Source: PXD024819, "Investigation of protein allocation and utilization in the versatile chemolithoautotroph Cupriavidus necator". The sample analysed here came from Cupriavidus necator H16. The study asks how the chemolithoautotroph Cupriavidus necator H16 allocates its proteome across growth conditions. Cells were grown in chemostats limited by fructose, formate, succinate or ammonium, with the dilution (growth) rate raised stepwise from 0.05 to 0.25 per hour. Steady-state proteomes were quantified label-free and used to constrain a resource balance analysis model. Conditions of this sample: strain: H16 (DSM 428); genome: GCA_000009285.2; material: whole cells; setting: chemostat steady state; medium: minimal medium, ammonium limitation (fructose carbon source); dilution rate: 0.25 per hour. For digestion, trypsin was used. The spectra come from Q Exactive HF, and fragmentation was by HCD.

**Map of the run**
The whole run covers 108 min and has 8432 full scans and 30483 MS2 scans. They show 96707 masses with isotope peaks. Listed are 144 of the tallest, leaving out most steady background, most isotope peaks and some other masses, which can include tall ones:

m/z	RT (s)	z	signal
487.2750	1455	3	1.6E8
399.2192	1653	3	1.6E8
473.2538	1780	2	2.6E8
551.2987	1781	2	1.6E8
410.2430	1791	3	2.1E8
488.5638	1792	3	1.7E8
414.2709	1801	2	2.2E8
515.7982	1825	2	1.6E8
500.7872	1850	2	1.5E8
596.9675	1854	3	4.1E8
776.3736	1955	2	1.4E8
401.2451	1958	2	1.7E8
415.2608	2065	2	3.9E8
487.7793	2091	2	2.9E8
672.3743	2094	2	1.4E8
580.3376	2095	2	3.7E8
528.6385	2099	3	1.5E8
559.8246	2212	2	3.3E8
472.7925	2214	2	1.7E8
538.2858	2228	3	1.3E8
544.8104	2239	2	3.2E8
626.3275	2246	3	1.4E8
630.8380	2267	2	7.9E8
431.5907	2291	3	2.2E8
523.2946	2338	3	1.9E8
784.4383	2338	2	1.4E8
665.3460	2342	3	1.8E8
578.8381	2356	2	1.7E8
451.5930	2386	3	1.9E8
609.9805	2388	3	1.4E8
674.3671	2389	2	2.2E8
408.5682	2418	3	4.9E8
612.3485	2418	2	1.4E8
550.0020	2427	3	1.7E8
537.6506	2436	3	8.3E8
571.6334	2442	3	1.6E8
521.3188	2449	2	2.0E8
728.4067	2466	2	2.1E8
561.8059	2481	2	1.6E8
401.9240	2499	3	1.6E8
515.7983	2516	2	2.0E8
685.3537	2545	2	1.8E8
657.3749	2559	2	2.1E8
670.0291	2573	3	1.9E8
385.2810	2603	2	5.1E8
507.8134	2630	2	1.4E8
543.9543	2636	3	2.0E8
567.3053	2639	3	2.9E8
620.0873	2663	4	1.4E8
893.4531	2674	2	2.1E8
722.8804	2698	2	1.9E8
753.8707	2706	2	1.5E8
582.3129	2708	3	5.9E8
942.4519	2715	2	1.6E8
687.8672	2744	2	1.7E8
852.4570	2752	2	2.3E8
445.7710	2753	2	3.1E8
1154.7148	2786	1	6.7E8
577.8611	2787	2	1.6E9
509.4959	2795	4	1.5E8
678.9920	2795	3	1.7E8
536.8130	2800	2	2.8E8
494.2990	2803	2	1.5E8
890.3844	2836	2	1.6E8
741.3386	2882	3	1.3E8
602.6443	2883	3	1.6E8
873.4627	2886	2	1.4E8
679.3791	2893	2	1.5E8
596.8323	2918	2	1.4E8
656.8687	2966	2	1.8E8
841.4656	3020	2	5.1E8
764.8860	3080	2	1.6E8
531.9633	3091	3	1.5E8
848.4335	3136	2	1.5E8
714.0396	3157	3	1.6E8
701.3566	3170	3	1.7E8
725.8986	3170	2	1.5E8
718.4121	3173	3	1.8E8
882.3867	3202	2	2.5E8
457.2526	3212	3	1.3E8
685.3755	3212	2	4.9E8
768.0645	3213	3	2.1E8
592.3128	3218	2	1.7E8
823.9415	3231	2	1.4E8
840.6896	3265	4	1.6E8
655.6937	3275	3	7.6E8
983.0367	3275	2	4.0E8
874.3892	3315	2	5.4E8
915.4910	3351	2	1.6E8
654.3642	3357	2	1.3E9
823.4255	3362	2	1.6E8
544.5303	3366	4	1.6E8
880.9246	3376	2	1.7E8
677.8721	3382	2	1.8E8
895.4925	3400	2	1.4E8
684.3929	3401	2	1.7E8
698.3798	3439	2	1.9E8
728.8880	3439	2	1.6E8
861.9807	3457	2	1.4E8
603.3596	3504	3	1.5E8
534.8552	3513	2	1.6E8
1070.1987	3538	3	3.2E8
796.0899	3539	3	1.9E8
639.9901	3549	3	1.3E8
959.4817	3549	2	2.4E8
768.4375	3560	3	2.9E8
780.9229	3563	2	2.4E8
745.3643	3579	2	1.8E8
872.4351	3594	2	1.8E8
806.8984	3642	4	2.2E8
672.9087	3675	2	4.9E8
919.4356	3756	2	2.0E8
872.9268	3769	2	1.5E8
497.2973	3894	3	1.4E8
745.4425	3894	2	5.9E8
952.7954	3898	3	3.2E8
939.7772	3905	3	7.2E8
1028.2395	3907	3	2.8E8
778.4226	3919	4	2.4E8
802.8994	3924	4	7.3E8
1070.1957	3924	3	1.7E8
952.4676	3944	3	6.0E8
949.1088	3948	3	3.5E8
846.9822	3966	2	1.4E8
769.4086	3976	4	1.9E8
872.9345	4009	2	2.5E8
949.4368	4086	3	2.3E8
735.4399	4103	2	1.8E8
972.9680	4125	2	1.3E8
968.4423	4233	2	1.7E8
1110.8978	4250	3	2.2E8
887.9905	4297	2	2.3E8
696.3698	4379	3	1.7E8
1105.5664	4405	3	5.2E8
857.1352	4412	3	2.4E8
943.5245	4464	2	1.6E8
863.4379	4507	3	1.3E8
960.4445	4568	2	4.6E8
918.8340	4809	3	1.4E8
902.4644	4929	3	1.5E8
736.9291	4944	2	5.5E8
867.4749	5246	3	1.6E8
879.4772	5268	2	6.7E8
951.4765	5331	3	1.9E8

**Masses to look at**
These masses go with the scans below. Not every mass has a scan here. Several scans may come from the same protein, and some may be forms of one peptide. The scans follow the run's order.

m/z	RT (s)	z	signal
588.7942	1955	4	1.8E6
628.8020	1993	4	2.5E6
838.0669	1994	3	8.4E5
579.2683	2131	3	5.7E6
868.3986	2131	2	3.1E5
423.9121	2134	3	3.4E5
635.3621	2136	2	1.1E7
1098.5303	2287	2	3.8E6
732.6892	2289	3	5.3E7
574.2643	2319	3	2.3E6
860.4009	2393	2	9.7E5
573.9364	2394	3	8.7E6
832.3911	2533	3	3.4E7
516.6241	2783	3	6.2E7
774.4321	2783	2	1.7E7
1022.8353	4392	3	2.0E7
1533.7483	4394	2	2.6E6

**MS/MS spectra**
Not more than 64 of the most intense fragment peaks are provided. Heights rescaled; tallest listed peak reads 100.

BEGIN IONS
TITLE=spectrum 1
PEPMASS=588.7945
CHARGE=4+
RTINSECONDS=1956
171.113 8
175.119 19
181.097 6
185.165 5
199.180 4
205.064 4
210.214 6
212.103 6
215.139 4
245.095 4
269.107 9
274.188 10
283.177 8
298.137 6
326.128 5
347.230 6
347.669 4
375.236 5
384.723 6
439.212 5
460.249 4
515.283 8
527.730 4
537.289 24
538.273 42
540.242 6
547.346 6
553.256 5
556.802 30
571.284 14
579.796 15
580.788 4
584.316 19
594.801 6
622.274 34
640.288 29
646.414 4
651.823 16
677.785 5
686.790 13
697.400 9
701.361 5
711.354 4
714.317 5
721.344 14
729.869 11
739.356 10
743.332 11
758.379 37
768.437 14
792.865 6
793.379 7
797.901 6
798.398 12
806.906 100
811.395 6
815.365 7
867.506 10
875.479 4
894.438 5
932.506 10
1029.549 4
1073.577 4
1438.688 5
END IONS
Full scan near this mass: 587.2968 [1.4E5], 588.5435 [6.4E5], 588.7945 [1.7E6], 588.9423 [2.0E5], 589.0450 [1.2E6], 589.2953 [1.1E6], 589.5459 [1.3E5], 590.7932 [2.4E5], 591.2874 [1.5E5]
Proposed peptides:
1. RADLQLAVIEGDQQTSHDAER	probable
Explained peaks: 175.12: y(1) | 384.72: b(7)++ | 527.73: y(9)-NH3++ | 584.32: b(5) | 622.27: y(11)++ | 677.79: y(12)-H2O++ | 686.79: y(12)++ | 697.40: b(6) | 714.32: y(6) | 743.33: y(13)++ | 768.44: b(7) | 792.87: y(14)++ | 815.37: y(7) | 867.51: b(8)

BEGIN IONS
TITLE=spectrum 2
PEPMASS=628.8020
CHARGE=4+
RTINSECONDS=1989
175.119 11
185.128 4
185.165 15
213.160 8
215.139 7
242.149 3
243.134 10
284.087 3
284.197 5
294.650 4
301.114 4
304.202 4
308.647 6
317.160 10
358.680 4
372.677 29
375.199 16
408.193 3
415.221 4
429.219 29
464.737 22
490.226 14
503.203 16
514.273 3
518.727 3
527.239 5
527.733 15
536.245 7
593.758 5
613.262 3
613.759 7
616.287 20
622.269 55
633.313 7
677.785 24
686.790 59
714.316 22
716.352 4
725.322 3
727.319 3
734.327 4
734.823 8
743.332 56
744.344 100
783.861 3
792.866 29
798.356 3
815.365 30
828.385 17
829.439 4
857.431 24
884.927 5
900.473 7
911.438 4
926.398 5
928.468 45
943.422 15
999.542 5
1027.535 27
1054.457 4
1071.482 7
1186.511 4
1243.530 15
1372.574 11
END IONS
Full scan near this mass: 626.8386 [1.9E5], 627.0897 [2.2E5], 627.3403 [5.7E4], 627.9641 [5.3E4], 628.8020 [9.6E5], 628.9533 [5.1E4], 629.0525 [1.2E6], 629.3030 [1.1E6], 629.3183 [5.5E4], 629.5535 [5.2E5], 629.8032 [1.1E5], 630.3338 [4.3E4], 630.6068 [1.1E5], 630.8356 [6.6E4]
Compared with scan 1, the neutral mass is about 160.03 Da heavier. Recurring here: scan 1's y(1), y(6), y(7), y(11)++, y(12)++, y(13)++ and y(14)++. Shifted by that mass, divided by the ion's charge: that scan's b(5) to 744.34 (b(6) here), b(6) to 857.43 (b(7) here), b(7) to 928.47 (b(8) here), b(7)++ to 464.74 (b(8)++ here), b(8) to 1027.54 (b(9) here).
Proposed peptides:
1. C[Carbamidomethyl]RADLQLAVIEGDQQTSHDAER	secure
Explained peaks: 175.12: y(1) | 185.13: int(LA) | 185.17: int(VI-CO) | 213.16: int(VI) | 215.14: int(IE-CO) | 242.15: int(LQ) | 243.13: int(IE) | 284.20: int(LAV) | 301.11: int(GDQ) | 308.65: b(5)++ | 372.68: b(6)++ | 375.20: y(3) | 429.22: b(7)++ | 464.74: b(8)++ | 490.23: y(4) | 503.20: b(4) | 514.27: b(9)++ | 527.24: y(9)-H2O++ | 527.73: y(9)-NH3++ | 536.25: y(9)++ | 593.76: y(10)++ | 613.26: y(11)-H2O++ | 613.76: y(11)-NH3++ | 616.29: b(5) | 622.27: y(11)++ | 677.79: y(12)-H2O++ | 686.79: y(12)++ | 714.32: y(6) | 716.35: a(6) | 727.32: b(6)-NH3 | 734.33: y(13)-H2O++ | 734.82: y(13)-NH3++ | 743.33: y(13)++ | 744.34: b(6) | 783.86: y(14)-H2O++ | 792.87: y(14)++ | 815.37: y(7) | 828.39: y(15)++ | 829.44: a(7) | 857.43: b(7) | 884.93: y(16)++ | 900.47: a(8) | 911.44: b(8)-NH3 | 926.40: y(8)-NH3 | 928.47: b(8) | 943.42: y(8) | 999.54: a(9) | 1027.54: b(9) | 1054.46: y(9)-NH3 | 1071.48: y(9) | 1186.51: y(10) | 1243.53: y(11) | 1372.57: y(12)

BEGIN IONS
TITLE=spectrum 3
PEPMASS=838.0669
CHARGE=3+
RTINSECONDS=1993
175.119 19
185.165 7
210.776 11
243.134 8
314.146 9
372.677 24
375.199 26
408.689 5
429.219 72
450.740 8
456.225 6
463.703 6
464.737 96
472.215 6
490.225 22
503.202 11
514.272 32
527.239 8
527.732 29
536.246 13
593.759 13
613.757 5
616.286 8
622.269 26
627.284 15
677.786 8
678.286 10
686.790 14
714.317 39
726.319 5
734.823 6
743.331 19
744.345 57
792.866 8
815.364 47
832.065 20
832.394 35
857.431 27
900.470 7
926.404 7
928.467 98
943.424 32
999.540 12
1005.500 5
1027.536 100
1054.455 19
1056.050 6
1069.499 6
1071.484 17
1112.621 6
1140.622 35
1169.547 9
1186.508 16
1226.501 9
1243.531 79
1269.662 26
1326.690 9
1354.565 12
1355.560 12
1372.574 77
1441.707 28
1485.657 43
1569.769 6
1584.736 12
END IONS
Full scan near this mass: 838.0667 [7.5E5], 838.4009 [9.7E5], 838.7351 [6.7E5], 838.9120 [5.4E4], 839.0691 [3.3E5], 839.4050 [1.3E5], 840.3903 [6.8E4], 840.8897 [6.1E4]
Same neutral mass as scan 2, at another charge and at about the same time. Shared peaks include scan 2's y(10), y(10)++, y(11), y(11)++, y(12), y(12)++, y(13)++ and y(14)++.
Proposed peptides:
1. C[Carbamidomethyl]RADLQLAVIEGDQQTSHDAER	secure
Explained peaks: 175.12: y(1) | 243.13: int(IE) | 314.15: y(5)++ | 372.68: b(6)++ | 375.20: y(3) | 429.22: b(7)++ | 456.23: b(8)-NH3++ | 463.70: y(8)-NH3++ | 464.74: b(8)++ | 472.22: y(8)++ | 490.23: y(4) | 503.20: b(4) | 514.27: b(9)++ | 527.24: y(9)-H2O++ | 527.73: y(9)-NH3++ | 536.25: y(9)++ | 593.76: y(10)++ | 613.76: y(11)-NH3++ | 616.29: b(5) | 622.27: y(11)++ | 627.28: y(5) | 677.79: y(12)-H2O++ | 678.29: y(12)-H2O++ 13C | 686.79: y(12)++ | 714.32: y(6) | 734.82: y(13)-NH3++ | 743.33: y(13)++ | 744.35: b(6) | 792.87: y(14)++ | 815.36: y(7) | 832.07: p-H2O+++ | 832.39: p-NH3+++ | 857.43: b(7) | 900.47: a(8) | 926.40: y(8)-NH3 | 928.47: b(8) | 943.42: y(8) | 999.54: a(9) | 1005.50: y(18)++ | 1027.54: b(9) | 1054.46: y(9)-NH3 | 1069.50: b(19)++ | 1071.48: y(9) | 1112.62: a(10) | 1140.62: b(10) | 1169.55: b(21)++ | 1186.51: y(10) | 1226.50: y(11)-NH3 | 1243.53: y(11) | 1269.66: b(11) | 1326.69: b(12) | 1354.57: y(12)-H2O | 1355.56: y(12)-H2O 13C | 1372.57: y(12) | 1441.71: b(13) | 1485.66: y(13) | 1569.77: b(14) | 1584.74: y(14)

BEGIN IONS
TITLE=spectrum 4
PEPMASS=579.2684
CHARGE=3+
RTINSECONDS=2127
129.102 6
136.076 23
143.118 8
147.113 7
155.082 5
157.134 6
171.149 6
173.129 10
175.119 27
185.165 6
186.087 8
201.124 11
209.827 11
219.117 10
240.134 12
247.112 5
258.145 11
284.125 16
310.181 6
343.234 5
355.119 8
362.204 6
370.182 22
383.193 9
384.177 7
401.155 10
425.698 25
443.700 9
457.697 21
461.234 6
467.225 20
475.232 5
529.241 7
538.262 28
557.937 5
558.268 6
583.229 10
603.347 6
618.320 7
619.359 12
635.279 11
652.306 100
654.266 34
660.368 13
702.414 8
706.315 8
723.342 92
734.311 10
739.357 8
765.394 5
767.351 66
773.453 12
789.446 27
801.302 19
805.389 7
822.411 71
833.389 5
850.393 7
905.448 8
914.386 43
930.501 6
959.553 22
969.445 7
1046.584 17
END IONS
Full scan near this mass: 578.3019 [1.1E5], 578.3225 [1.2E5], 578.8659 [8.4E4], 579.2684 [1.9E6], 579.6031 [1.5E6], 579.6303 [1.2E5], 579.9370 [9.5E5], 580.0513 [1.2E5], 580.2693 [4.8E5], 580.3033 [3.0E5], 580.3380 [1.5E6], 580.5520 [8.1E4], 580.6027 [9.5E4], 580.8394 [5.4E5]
Proposed peptides:
1. GC[Carbamidomethyl]HLDALM[Oxidation]VANAYER	secure
Explained peaks: 136.08: Y immonium | 175.12: y(1) | 186.09: int(AN) | 219.12: int(M[Oxidation]V-CO) | 247.11: int(M[Oxidation]V) | 355.12: b(3) | 384.18: b(7)++ | 457.70: b(8)++ | 461.23: y(12)+++ | 467.23: y(3) | 538.26: y(4) | 557.94: p-CH4SO+++ | 558.27: p-CH4SO+++ 13C | 583.23: b(5) | 652.31: y(5) | 654.27: b(6) | 706.32: y(6)-NH3 | 723.34: y(6) | 739.36: a(7) | 767.35: b(7) | 805.39: y(7)-NH3 | 822.41: y(7) | 850.39: b(8)-CH4SO | 905.45: y(8)-CH4SO | 914.39: b(8) | 969.45: y(8)

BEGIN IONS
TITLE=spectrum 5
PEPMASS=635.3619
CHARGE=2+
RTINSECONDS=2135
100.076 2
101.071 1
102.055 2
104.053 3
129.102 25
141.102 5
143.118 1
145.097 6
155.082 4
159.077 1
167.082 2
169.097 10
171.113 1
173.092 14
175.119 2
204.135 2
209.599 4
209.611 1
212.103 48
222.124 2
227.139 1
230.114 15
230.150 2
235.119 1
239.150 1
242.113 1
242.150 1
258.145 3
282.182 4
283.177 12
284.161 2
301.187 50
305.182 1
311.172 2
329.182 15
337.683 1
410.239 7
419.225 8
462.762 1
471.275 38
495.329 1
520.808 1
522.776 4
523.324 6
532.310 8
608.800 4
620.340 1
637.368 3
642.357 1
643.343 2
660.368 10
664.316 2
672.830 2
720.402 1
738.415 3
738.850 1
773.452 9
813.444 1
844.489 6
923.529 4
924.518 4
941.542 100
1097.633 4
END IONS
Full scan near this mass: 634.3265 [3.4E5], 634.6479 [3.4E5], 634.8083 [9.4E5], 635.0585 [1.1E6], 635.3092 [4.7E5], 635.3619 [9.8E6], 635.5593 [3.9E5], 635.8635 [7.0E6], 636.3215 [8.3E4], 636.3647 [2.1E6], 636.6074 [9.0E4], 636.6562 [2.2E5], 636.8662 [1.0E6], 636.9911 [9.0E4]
Proposed peptides:
1. ATGVPAIQINTGK	secure
Explained peaks: 101.07: Q immonium | 129.10: y(1)-H2O | 141.10: int(PA-CO) | 145.10: a(2) | 155.08: b(2)-H2O | 159.08: int(TG) | 169.10: int(PA) | 173.09: b(2) | 204.14: y(2) | 212.10: b(3)-H2O | 230.11: b(3) | 242.15: int(IQ) | 258.15: int(TGV) | 282.18: int(PAI) | 301.19: a(4) | 305.18: y(3) | 311.17: b(4)-H2O | 329.18: b(4) | 410.24: int(PAIQ) | 419.23: y(4) | 462.76: y(9)-NH3++ | 471.28: y(9)++ | 520.81: y(10)++ | 523.32: int(PAIQI) | 532.31: y(5) | 637.37: int(PAIQIN) | 642.36: y(6)-H2O | 643.34: y(6)-NH3 | 660.37: y(6) | 720.40: b(8)-H2O | 738.42: b(8) | 773.45: y(7) | 844.49: y(8) | 923.53: y(9)-H2O | 924.52: y(9)-NH3 | 941.54: y(9) | 1097.63: y(11)

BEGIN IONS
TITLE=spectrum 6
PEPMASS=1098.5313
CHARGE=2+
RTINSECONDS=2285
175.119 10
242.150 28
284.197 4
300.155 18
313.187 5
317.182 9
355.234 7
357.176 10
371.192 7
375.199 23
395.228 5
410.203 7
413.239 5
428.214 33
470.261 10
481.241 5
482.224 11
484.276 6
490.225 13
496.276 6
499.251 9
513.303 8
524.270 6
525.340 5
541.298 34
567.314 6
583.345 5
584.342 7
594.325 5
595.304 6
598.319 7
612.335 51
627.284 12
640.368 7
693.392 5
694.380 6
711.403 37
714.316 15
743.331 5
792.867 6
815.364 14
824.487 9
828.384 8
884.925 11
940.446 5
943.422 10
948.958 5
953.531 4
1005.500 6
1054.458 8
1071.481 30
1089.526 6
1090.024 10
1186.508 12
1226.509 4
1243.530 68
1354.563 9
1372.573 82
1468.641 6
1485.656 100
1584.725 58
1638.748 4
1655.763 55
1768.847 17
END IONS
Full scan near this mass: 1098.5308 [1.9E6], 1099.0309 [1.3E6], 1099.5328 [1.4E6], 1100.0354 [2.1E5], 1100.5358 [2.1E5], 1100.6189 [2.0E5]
Relative to scan 1, the neutral mass is about 156.10 Da lighter. Recurring here: that scan's y(1), y(6), y(7), y(13)++ and y(14)++. Shifted by that mass: that scan's b(5) to 428.21 (b(4) here), b(6) to 541.30 (b(5) here), b(7) to 612.34 (b(6) here), b(8) to 711.40 (b(7) here).
Proposed peptides:
1. ADLQLAVIEGDQQTSHDAER	secure
Explained peaks: 175.12: y(1) | 242.15: int(LQ) | 284.20: int(LAV) | 300.16: b(3) | 313.19: int(QLA) | 355.23: int(LQL) | 357.18: int(DLQ) | 375.20: y(3) | 410.20: b(4)-H2O | 413.24: int(AVIE) | 428.21: b(4) | 470.26: int(DLQL) | 490.23: y(4) | 513.30: a(5) | 524.27: b(5)-NH3 | 541.30: b(5) | 584.34: a(6) | 594.33: b(6)-H2O | 595.30: b(6)-NH3 | 612.34: b(6) | 627.28: y(5) | 693.39: b(7)-H2O | 694.38: b(7)-NH3 | 711.40: b(7) | 714.32: y(6) | 743.33: y(13)++ | 792.87: y(14)++ | 815.36: y(7) | 824.49: b(8) | 828.38: y(15)++ | 884.93: y(16)++ | 940.45: y(17)-NH3++ | 943.42: y(8) | 948.96: y(17)++ | 953.53: b(9) | 1005.50: y(18)++ | 1054.46: y(9)-NH3 | 1071.48: y(9) | 1089.53: p-H2O++ | 1090.02: p-NH3++ | 1186.51: y(10) | 1226.51: y(11)-NH3 | 1243.53: y(11) | 1354.56: y(12)-H2O | 1372.57: y(12) | 1468.64: y(13)-NH3 | 1485.66: y(13) | 1584.73: y(14) | 1638.75: y(15)-NH3 | 1655.76: y(15) | 1768.85: y(16)

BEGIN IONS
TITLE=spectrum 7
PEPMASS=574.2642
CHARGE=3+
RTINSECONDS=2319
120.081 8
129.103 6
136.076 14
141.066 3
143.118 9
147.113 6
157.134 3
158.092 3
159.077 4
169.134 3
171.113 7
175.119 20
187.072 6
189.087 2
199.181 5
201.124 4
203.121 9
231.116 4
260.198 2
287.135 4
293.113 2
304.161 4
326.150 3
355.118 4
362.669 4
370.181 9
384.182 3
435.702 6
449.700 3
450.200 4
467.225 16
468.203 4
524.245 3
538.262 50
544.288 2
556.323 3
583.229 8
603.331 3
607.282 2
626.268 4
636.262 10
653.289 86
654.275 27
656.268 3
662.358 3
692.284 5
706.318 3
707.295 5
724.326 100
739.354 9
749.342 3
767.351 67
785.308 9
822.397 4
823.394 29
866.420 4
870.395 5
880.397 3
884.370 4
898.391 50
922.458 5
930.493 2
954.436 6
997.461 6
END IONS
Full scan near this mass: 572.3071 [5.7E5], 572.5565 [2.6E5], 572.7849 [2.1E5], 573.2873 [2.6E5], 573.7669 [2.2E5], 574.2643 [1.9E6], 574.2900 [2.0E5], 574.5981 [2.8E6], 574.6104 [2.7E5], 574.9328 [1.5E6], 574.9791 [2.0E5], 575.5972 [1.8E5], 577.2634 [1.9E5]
Relative to scan 4, this peptide measures about 15.01 Da lighter. Recurring here: that scan's b(3), b(5), b(7), b(7)++, y(1), y(3) and y(4). Shifted by that mass: scan 4's y(8) to 954.44.
Proposed peptides:
1. GC[Carbamidomethyl]HLDALMVAN[Deamidated]AYER	secure
Explained peaks: 136.08: Y immonium | 143.12: int(VA-CO) | 158.09: y(1)-NH3 | 159.08: int(DA-CO) | 171.11: int(VA) | 175.12: y(1) | 187.07: int(DA) | 203.12: int(MV-CO) | 231.12: int(MV) | 287.14: y(2)-NH3 | 293.11: int(YE) | 304.16: y(2) | 355.12: b(3) | 362.67: y(6)++ | 384.18: b(7)++ | 449.70: b(8)++ | 467.23: y(3) | 468.20: b(4) | 538.26: y(4) | 583.23: b(5) | 636.26: b(6)-H2O | 653.29: y(5) | 706.32: y(6)-H2O | 707.30: y(6)-NH3 | 724.33: y(6) | 739.35: a(7) | 749.34: b(7)-H2O | 767.35: b(7) | 823.39: y(7) | 870.40: a(8) | 898.39: b(8) | 954.44: y(8) | 997.46: b(9)

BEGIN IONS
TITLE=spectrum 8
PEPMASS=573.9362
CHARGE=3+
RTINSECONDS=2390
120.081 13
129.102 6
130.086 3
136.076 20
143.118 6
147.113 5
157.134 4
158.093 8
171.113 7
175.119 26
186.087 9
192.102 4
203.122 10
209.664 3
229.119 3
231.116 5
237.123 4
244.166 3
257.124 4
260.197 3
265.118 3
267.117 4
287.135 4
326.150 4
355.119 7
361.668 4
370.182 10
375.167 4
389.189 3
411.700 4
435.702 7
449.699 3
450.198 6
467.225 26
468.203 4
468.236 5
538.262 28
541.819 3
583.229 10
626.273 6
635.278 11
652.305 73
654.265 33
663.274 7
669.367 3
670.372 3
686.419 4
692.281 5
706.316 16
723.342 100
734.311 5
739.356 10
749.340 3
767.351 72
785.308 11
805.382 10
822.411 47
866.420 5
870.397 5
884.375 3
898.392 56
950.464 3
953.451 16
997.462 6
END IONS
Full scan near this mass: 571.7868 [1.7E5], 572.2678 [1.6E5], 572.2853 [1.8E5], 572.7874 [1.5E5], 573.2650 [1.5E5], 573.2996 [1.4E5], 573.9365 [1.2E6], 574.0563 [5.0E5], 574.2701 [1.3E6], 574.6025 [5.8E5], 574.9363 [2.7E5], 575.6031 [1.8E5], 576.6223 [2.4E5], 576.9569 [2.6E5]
Against scan 7, this peptide measures about 0.98 Da lighter. Recurring here: scan 7's b(5), b(7), b(8), b(8)++, b(9), y(1), y(3) and y(4). Shifted by that mass: that scan's y(5) to 652.31, y(6) to 723.34, y(7) to 822.41, y(8) to 953.45.
Proposed peptides:
1. GC[Carbamidomethyl]HLDALMVANAYER	secure
Explained peaks: 136.08: Y immonium | 143.12: int(VA-CO) | 158.09: y(1)-NH3 | 171.11: int(VA) | 175.12: y(1) | 186.09: int(AN) | 203.12: int(MV-CO) | 229.12: int(LD) | 231.12: int(MV) | 257.12: int(ANA) | 287.14: y(2)-NH3 | 355.12: b(3) | 449.70: b(8)++ | 467.23: y(3) | 468.20: b(4) | 538.26: y(4) | 583.23: b(5) | 626.27: a(6) | 635.28: y(5)-NH3 | 652.31: y(5) | 654.27: b(6) | 706.32: y(6)-NH3 | 723.34: y(6) | 739.36: a(7) | 749.34: b(7)-H2O | 767.35: b(7) | 805.38: y(7)-NH3 | 822.41: y(7) | 870.40: a(8) | 898.39: b(8) | 953.45: y(8) | 997.46: b(9)

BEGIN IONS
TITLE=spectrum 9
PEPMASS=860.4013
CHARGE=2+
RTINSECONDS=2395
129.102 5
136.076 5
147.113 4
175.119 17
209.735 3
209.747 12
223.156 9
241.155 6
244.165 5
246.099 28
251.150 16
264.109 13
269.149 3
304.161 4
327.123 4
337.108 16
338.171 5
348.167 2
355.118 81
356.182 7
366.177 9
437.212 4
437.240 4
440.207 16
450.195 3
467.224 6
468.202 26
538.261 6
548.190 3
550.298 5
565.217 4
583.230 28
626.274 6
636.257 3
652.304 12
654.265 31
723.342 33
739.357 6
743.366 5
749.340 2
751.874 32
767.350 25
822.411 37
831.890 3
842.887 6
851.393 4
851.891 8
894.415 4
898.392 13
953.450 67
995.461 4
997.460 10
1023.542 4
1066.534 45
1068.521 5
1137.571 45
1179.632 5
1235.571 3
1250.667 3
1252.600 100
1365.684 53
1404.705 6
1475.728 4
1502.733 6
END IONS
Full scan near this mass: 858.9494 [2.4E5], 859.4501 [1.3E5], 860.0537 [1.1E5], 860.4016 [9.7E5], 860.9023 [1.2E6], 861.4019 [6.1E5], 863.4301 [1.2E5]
The same neutral mass as scan 8, in a different charge state and at about the same time. The peaks in common include scan 8's b(9), y(1), y(3), y(4), y(5), y(6), y(7) and y(8).
Proposed peptides:
1. GC[Carbamidomethyl]HLDALMVANAYER	secure
Explained peaks: 136.08: Y immonium | 175.12: y(1) | 223.16: int(HL-CO) | 251.15: int(HL) | 304.16: y(2) | 327.12: a(3) | 337.11: b(3)-H2O | 355.12: b(3) | 366.18: int(HLD) | 437.21: int(HLDA) | 440.21: a(4) | 450.20: b(4)-H2O | 467.22: y(3) | 468.20: b(4) | 538.26: y(4) | 565.22: b(5)-H2O | 583.23: b(5) | 626.27: a(6) | 636.26: b(6)-H2O | 652.30: y(5) | 654.27: b(6) | 723.34: y(6) | 739.36: a(7) | 743.37: y(13)-NH3++ | 749.34: b(7)-H2O | 751.87: y(13)++ | 767.35: b(7) | 822.41: y(7) | 831.89: y(14)++ | 851.39: p-H2O++ | 851.89: p-NH3++ | 898.39: b(8) | 953.45: y(8) | 997.46: b(9) | 1066.53: y(9) | 1137.57: y(10) | 1235.57: b(12)-H2O | 1252.60: y(11) | 1365.68: y(12) | 1502.73: y(13)

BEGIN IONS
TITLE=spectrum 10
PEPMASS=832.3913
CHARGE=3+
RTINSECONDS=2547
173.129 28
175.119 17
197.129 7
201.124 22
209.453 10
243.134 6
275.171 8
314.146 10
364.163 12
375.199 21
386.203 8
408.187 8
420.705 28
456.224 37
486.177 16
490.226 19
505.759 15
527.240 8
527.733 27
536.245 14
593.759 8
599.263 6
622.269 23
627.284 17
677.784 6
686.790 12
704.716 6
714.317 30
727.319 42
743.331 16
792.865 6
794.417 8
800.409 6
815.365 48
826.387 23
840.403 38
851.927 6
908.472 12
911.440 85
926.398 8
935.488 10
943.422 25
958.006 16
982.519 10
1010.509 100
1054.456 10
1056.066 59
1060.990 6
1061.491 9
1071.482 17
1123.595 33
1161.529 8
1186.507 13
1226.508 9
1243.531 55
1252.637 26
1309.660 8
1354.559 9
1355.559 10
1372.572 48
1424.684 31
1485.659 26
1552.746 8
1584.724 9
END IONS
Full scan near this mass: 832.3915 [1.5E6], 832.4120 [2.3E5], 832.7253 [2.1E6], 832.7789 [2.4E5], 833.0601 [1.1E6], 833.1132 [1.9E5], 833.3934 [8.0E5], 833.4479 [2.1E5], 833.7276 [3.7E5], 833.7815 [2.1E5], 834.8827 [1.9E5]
Against scan 3, this peptide measures about 17.03 Da lighter. The peaks in common include that scan's y(11), y(11)++, y(12), y(12)++, y(13), y(13)++, y(14) and y(14)++. Moved by the same mass, divided by the ion's charge: scan 3's b(4) to 486.18, b(5) to 599.26, b(6) to 727.32, b(6)++ to 364.16, b(7) to 840.40.
Proposed peptides:
1. C[Pyro-carbamidomethyl]RADLQLAVIEGDQQTSHDAER	favoured
Explained peaks: 175.12: y(1) | 243.13: int(IE) | 314.15: y(5)++ | 364.16: b(6)++ | 375.20: y(3) | 408.19: y(7)++ | 420.71: b(7)++ | 456.22: b(8)++ | 486.18: b(4) | 490.23: y(4) | 505.76: b(9)++ | 527.24: y(9)-H2O++ | 527.73: y(9)-NH3++ | 536.25: y(9)++ | 593.76: y(10)++ | 599.26: b(5) | 622.27: y(11)++ | 627.28: y(5) | 677.78: y(12)-H2O++ | 686.79: y(12)++ | 714.32: y(6) | 727.32: b(6) | 743.33: y(13)++ | 792.87: y(14)++ | 815.37: y(7) | 826.39: p-H2O+++ | 840.40: b(7) | 911.44: b(8) | 926.40: y(8)-NH3 | 943.42: y(8) | 982.52: a(9) | 1010.51: b(9) | 1054.46: y(9)-NH3 | 1060.99: b(19)++ | 1061.49: b(19)++ 13C | 1071.48: y(9) | 1123.60: b(10) | 1186.51: y(10) | 1226.51: y(11)-NH3 | 1243.53: y(11) | 1252.64: b(11) | 1309.66: b(12) | 1354.56: y(12)-H2O | 1355.56: y(12)-H2O 13C | 1372.57: y(12) | 1424.68: b(13) | 1485.66: y(13) | 1552.75: b(14) | 1584.72: y(14)

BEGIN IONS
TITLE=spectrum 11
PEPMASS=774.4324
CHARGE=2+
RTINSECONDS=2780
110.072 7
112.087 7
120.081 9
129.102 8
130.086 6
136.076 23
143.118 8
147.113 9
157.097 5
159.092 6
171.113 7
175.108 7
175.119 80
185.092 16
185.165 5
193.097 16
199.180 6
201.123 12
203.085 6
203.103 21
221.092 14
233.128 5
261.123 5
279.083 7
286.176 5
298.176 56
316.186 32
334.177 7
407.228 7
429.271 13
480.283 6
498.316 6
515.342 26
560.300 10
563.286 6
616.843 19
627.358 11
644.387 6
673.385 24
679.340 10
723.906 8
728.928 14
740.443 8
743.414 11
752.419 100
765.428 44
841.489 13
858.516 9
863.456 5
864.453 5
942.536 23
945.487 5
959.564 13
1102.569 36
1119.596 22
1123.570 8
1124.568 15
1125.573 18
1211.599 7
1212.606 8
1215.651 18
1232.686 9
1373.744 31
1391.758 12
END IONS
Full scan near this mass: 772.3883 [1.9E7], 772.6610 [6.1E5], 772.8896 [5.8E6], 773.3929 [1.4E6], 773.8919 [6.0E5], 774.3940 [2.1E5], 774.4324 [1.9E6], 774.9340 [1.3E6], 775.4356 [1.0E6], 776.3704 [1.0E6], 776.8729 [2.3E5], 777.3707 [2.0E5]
Proposed peptides:
1. TTLLC[Carbamidomethyl]TTIEALRR	secure
Explained peaks: 112.09: R-NH3 immonium | 175.11: a(2) | 175.12: y(1) | 185.09: b(2)-H2O | 203.10: b(2) | 298.18: b(3)-H2O | 316.19: b(3) | 429.27: b(4) | 480.28: y(8)++ | 498.32: y(4)-NH3 | 515.34: y(4) | 560.30: y(9)++ | 616.84: y(10)++ | 627.36: y(5)-NH3 | 644.39: y(5) | 673.39: y(11)++ | 723.91: y(12)++ | 740.44: y(6)-NH3 | 765.43: p-H2O++ | 841.49: y(7)-NH3 | 858.52: y(7) | 942.54: y(8)-NH3 | 959.56: y(8) | 1102.57: y(9)-NH3 | 1119.60: y(9) | 1215.65: y(10)-NH3 | 1232.69: y(10) | 1373.74: b(12)

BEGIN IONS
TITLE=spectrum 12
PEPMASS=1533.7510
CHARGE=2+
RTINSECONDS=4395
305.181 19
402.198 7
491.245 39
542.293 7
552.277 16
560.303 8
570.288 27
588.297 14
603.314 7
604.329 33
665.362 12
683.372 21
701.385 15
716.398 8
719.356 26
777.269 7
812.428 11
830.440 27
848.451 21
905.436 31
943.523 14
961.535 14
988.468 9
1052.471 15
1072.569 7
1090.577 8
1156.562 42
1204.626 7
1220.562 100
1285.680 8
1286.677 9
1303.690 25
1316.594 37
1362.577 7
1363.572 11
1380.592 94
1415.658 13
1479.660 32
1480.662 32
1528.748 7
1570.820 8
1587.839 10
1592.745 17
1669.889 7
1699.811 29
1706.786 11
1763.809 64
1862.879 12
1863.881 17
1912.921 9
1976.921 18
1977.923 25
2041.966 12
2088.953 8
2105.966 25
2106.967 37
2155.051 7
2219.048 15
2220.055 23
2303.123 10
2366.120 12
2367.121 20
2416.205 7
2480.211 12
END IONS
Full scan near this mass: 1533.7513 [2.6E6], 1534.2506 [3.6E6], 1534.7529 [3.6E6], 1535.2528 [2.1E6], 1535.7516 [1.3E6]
Proposed peptides:
1. SSGIGSVLFIENVGNLVC[Carbamidomethyl]PAM[Oxidation]WDLGESAK	secure
Explained peaks: 305.18: y(3) | 402.20: b(5) | 491.25: y(5) | 560.30: a(7) | 570.29: b(7)-H2O | 588.30: b(7) | 604.33: y(6) | 683.37: b(8)-H2O | 701.39: b(8) | 719.36: y(7) | 830.44: b(9)-H2O | 848.45: b(9) | 905.44: y(8) | 943.52: b(10)-H2O | 961.54: b(10) | 988.47: y(9)-CH4SO | 1052.47: y(9) | 1072.57: b(11)-H2O | 1090.58: b(11) | 1156.56: y(11)-CH4SO | 1204.63: b(12) | 1220.56: y(11) | 1285.68: b(13)-H2O | 1286.68: b(13)-H2O 13C | 1303.69: b(13) | 1316.59: y(12)-CH4SO | 1362.58: y(12)-H2O | 1363.57: y(12)-NH3 | 1380.59: y(12) | 1415.66: y(13)-CH4SO | 1479.66: y(13) | 1480.66: y(13) 13C | 1528.75: y(14)-CH4SO | 1570.82: b(16)-NH3 | 1587.84: b(16) | 1592.75: y(14) | 1669.89: b(17)-NH3 | 1699.81: y(16)-CH4SO | 1706.79: y(15) | 1763.81: y(16) | 1862.88: y(17) | 1863.88: y(17) 13C | 1912.92: y(18)-CH4SO | 1976.92: y(18) | 1977.92: y(18) 13C | 2041.97: y(19)-CH4SO | 2088.95: y(19)-NH3 | 2105.97: y(19) | 2106.97: y(19) 13C | 2155.05: y(20)-CH4SO | 2219.05: y(20) | 2220.06: y(20) 13C | 2366.12: y(21) | 2367.12: y(21) 13C

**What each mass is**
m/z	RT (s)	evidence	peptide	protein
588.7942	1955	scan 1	RADLQLAVIEGDQQTSHDAER	hypB
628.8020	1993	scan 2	C[Carbamidomethyl]RADLQLAVIEGDQQTSHDAER	hypB
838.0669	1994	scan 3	C[Carbamidomethyl]RADLQLAVIEGDQQTSHDAER	hypB
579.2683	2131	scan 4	GC[Carbamidomethyl]HLDALM[Oxidation]VANAYER	hypB
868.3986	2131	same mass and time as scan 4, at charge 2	GC[Carbamidomethyl]HLDALM[Oxidation]VANAYER	hypB
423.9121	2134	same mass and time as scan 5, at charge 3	ATGVPAIQINTGK	hypB
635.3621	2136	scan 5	ATGVPAIQINTGK	hypB
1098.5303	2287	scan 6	ADLQLAVIEGDQQTSHDAER	hypB
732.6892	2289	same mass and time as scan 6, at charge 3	ADLQLAVIEGDQQTSHDAER	hypB
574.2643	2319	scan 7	GC[Carbamidomethyl]HLDALMVAN[Deamidated]AYER	hypB
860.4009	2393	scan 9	GC[Carbamidomethyl]HLDALMVANAYER	hypB
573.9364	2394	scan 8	GC[Carbamidomethyl]HLDALMVANAYER	hypB
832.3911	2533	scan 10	C[Pyro-carbamidomethyl]RADLQLAVIEGDQQTSHDAER (uncertain)	hypB, if the peptide is right
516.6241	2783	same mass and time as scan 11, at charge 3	TTLLC[Carbamidomethyl]TTIEALRR	hypB
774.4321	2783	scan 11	TTLLC[Carbamidomethyl]TTIEALRR	hypB
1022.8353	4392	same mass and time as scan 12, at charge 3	SSGIGSVLFIENVGNLVC[Carbamidomethyl]PAM[Oxidation]WDLGESAK	hypB
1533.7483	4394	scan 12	SSGIGSVLFIENVGNLVC[Carbamidomethyl]PAM[Oxidation]WDLGESAK	hypB

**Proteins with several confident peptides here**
- Scans 1, 2, 3, 4, 5, 6, 7, 8, 9, 11 and 12: 7 peptides of Hydrogenase maturation factor HypB (hypB, P31902). These scans cover residues 111-145, 148-175 and 214-242 of its 361 residues. Scan 10 may belong here too.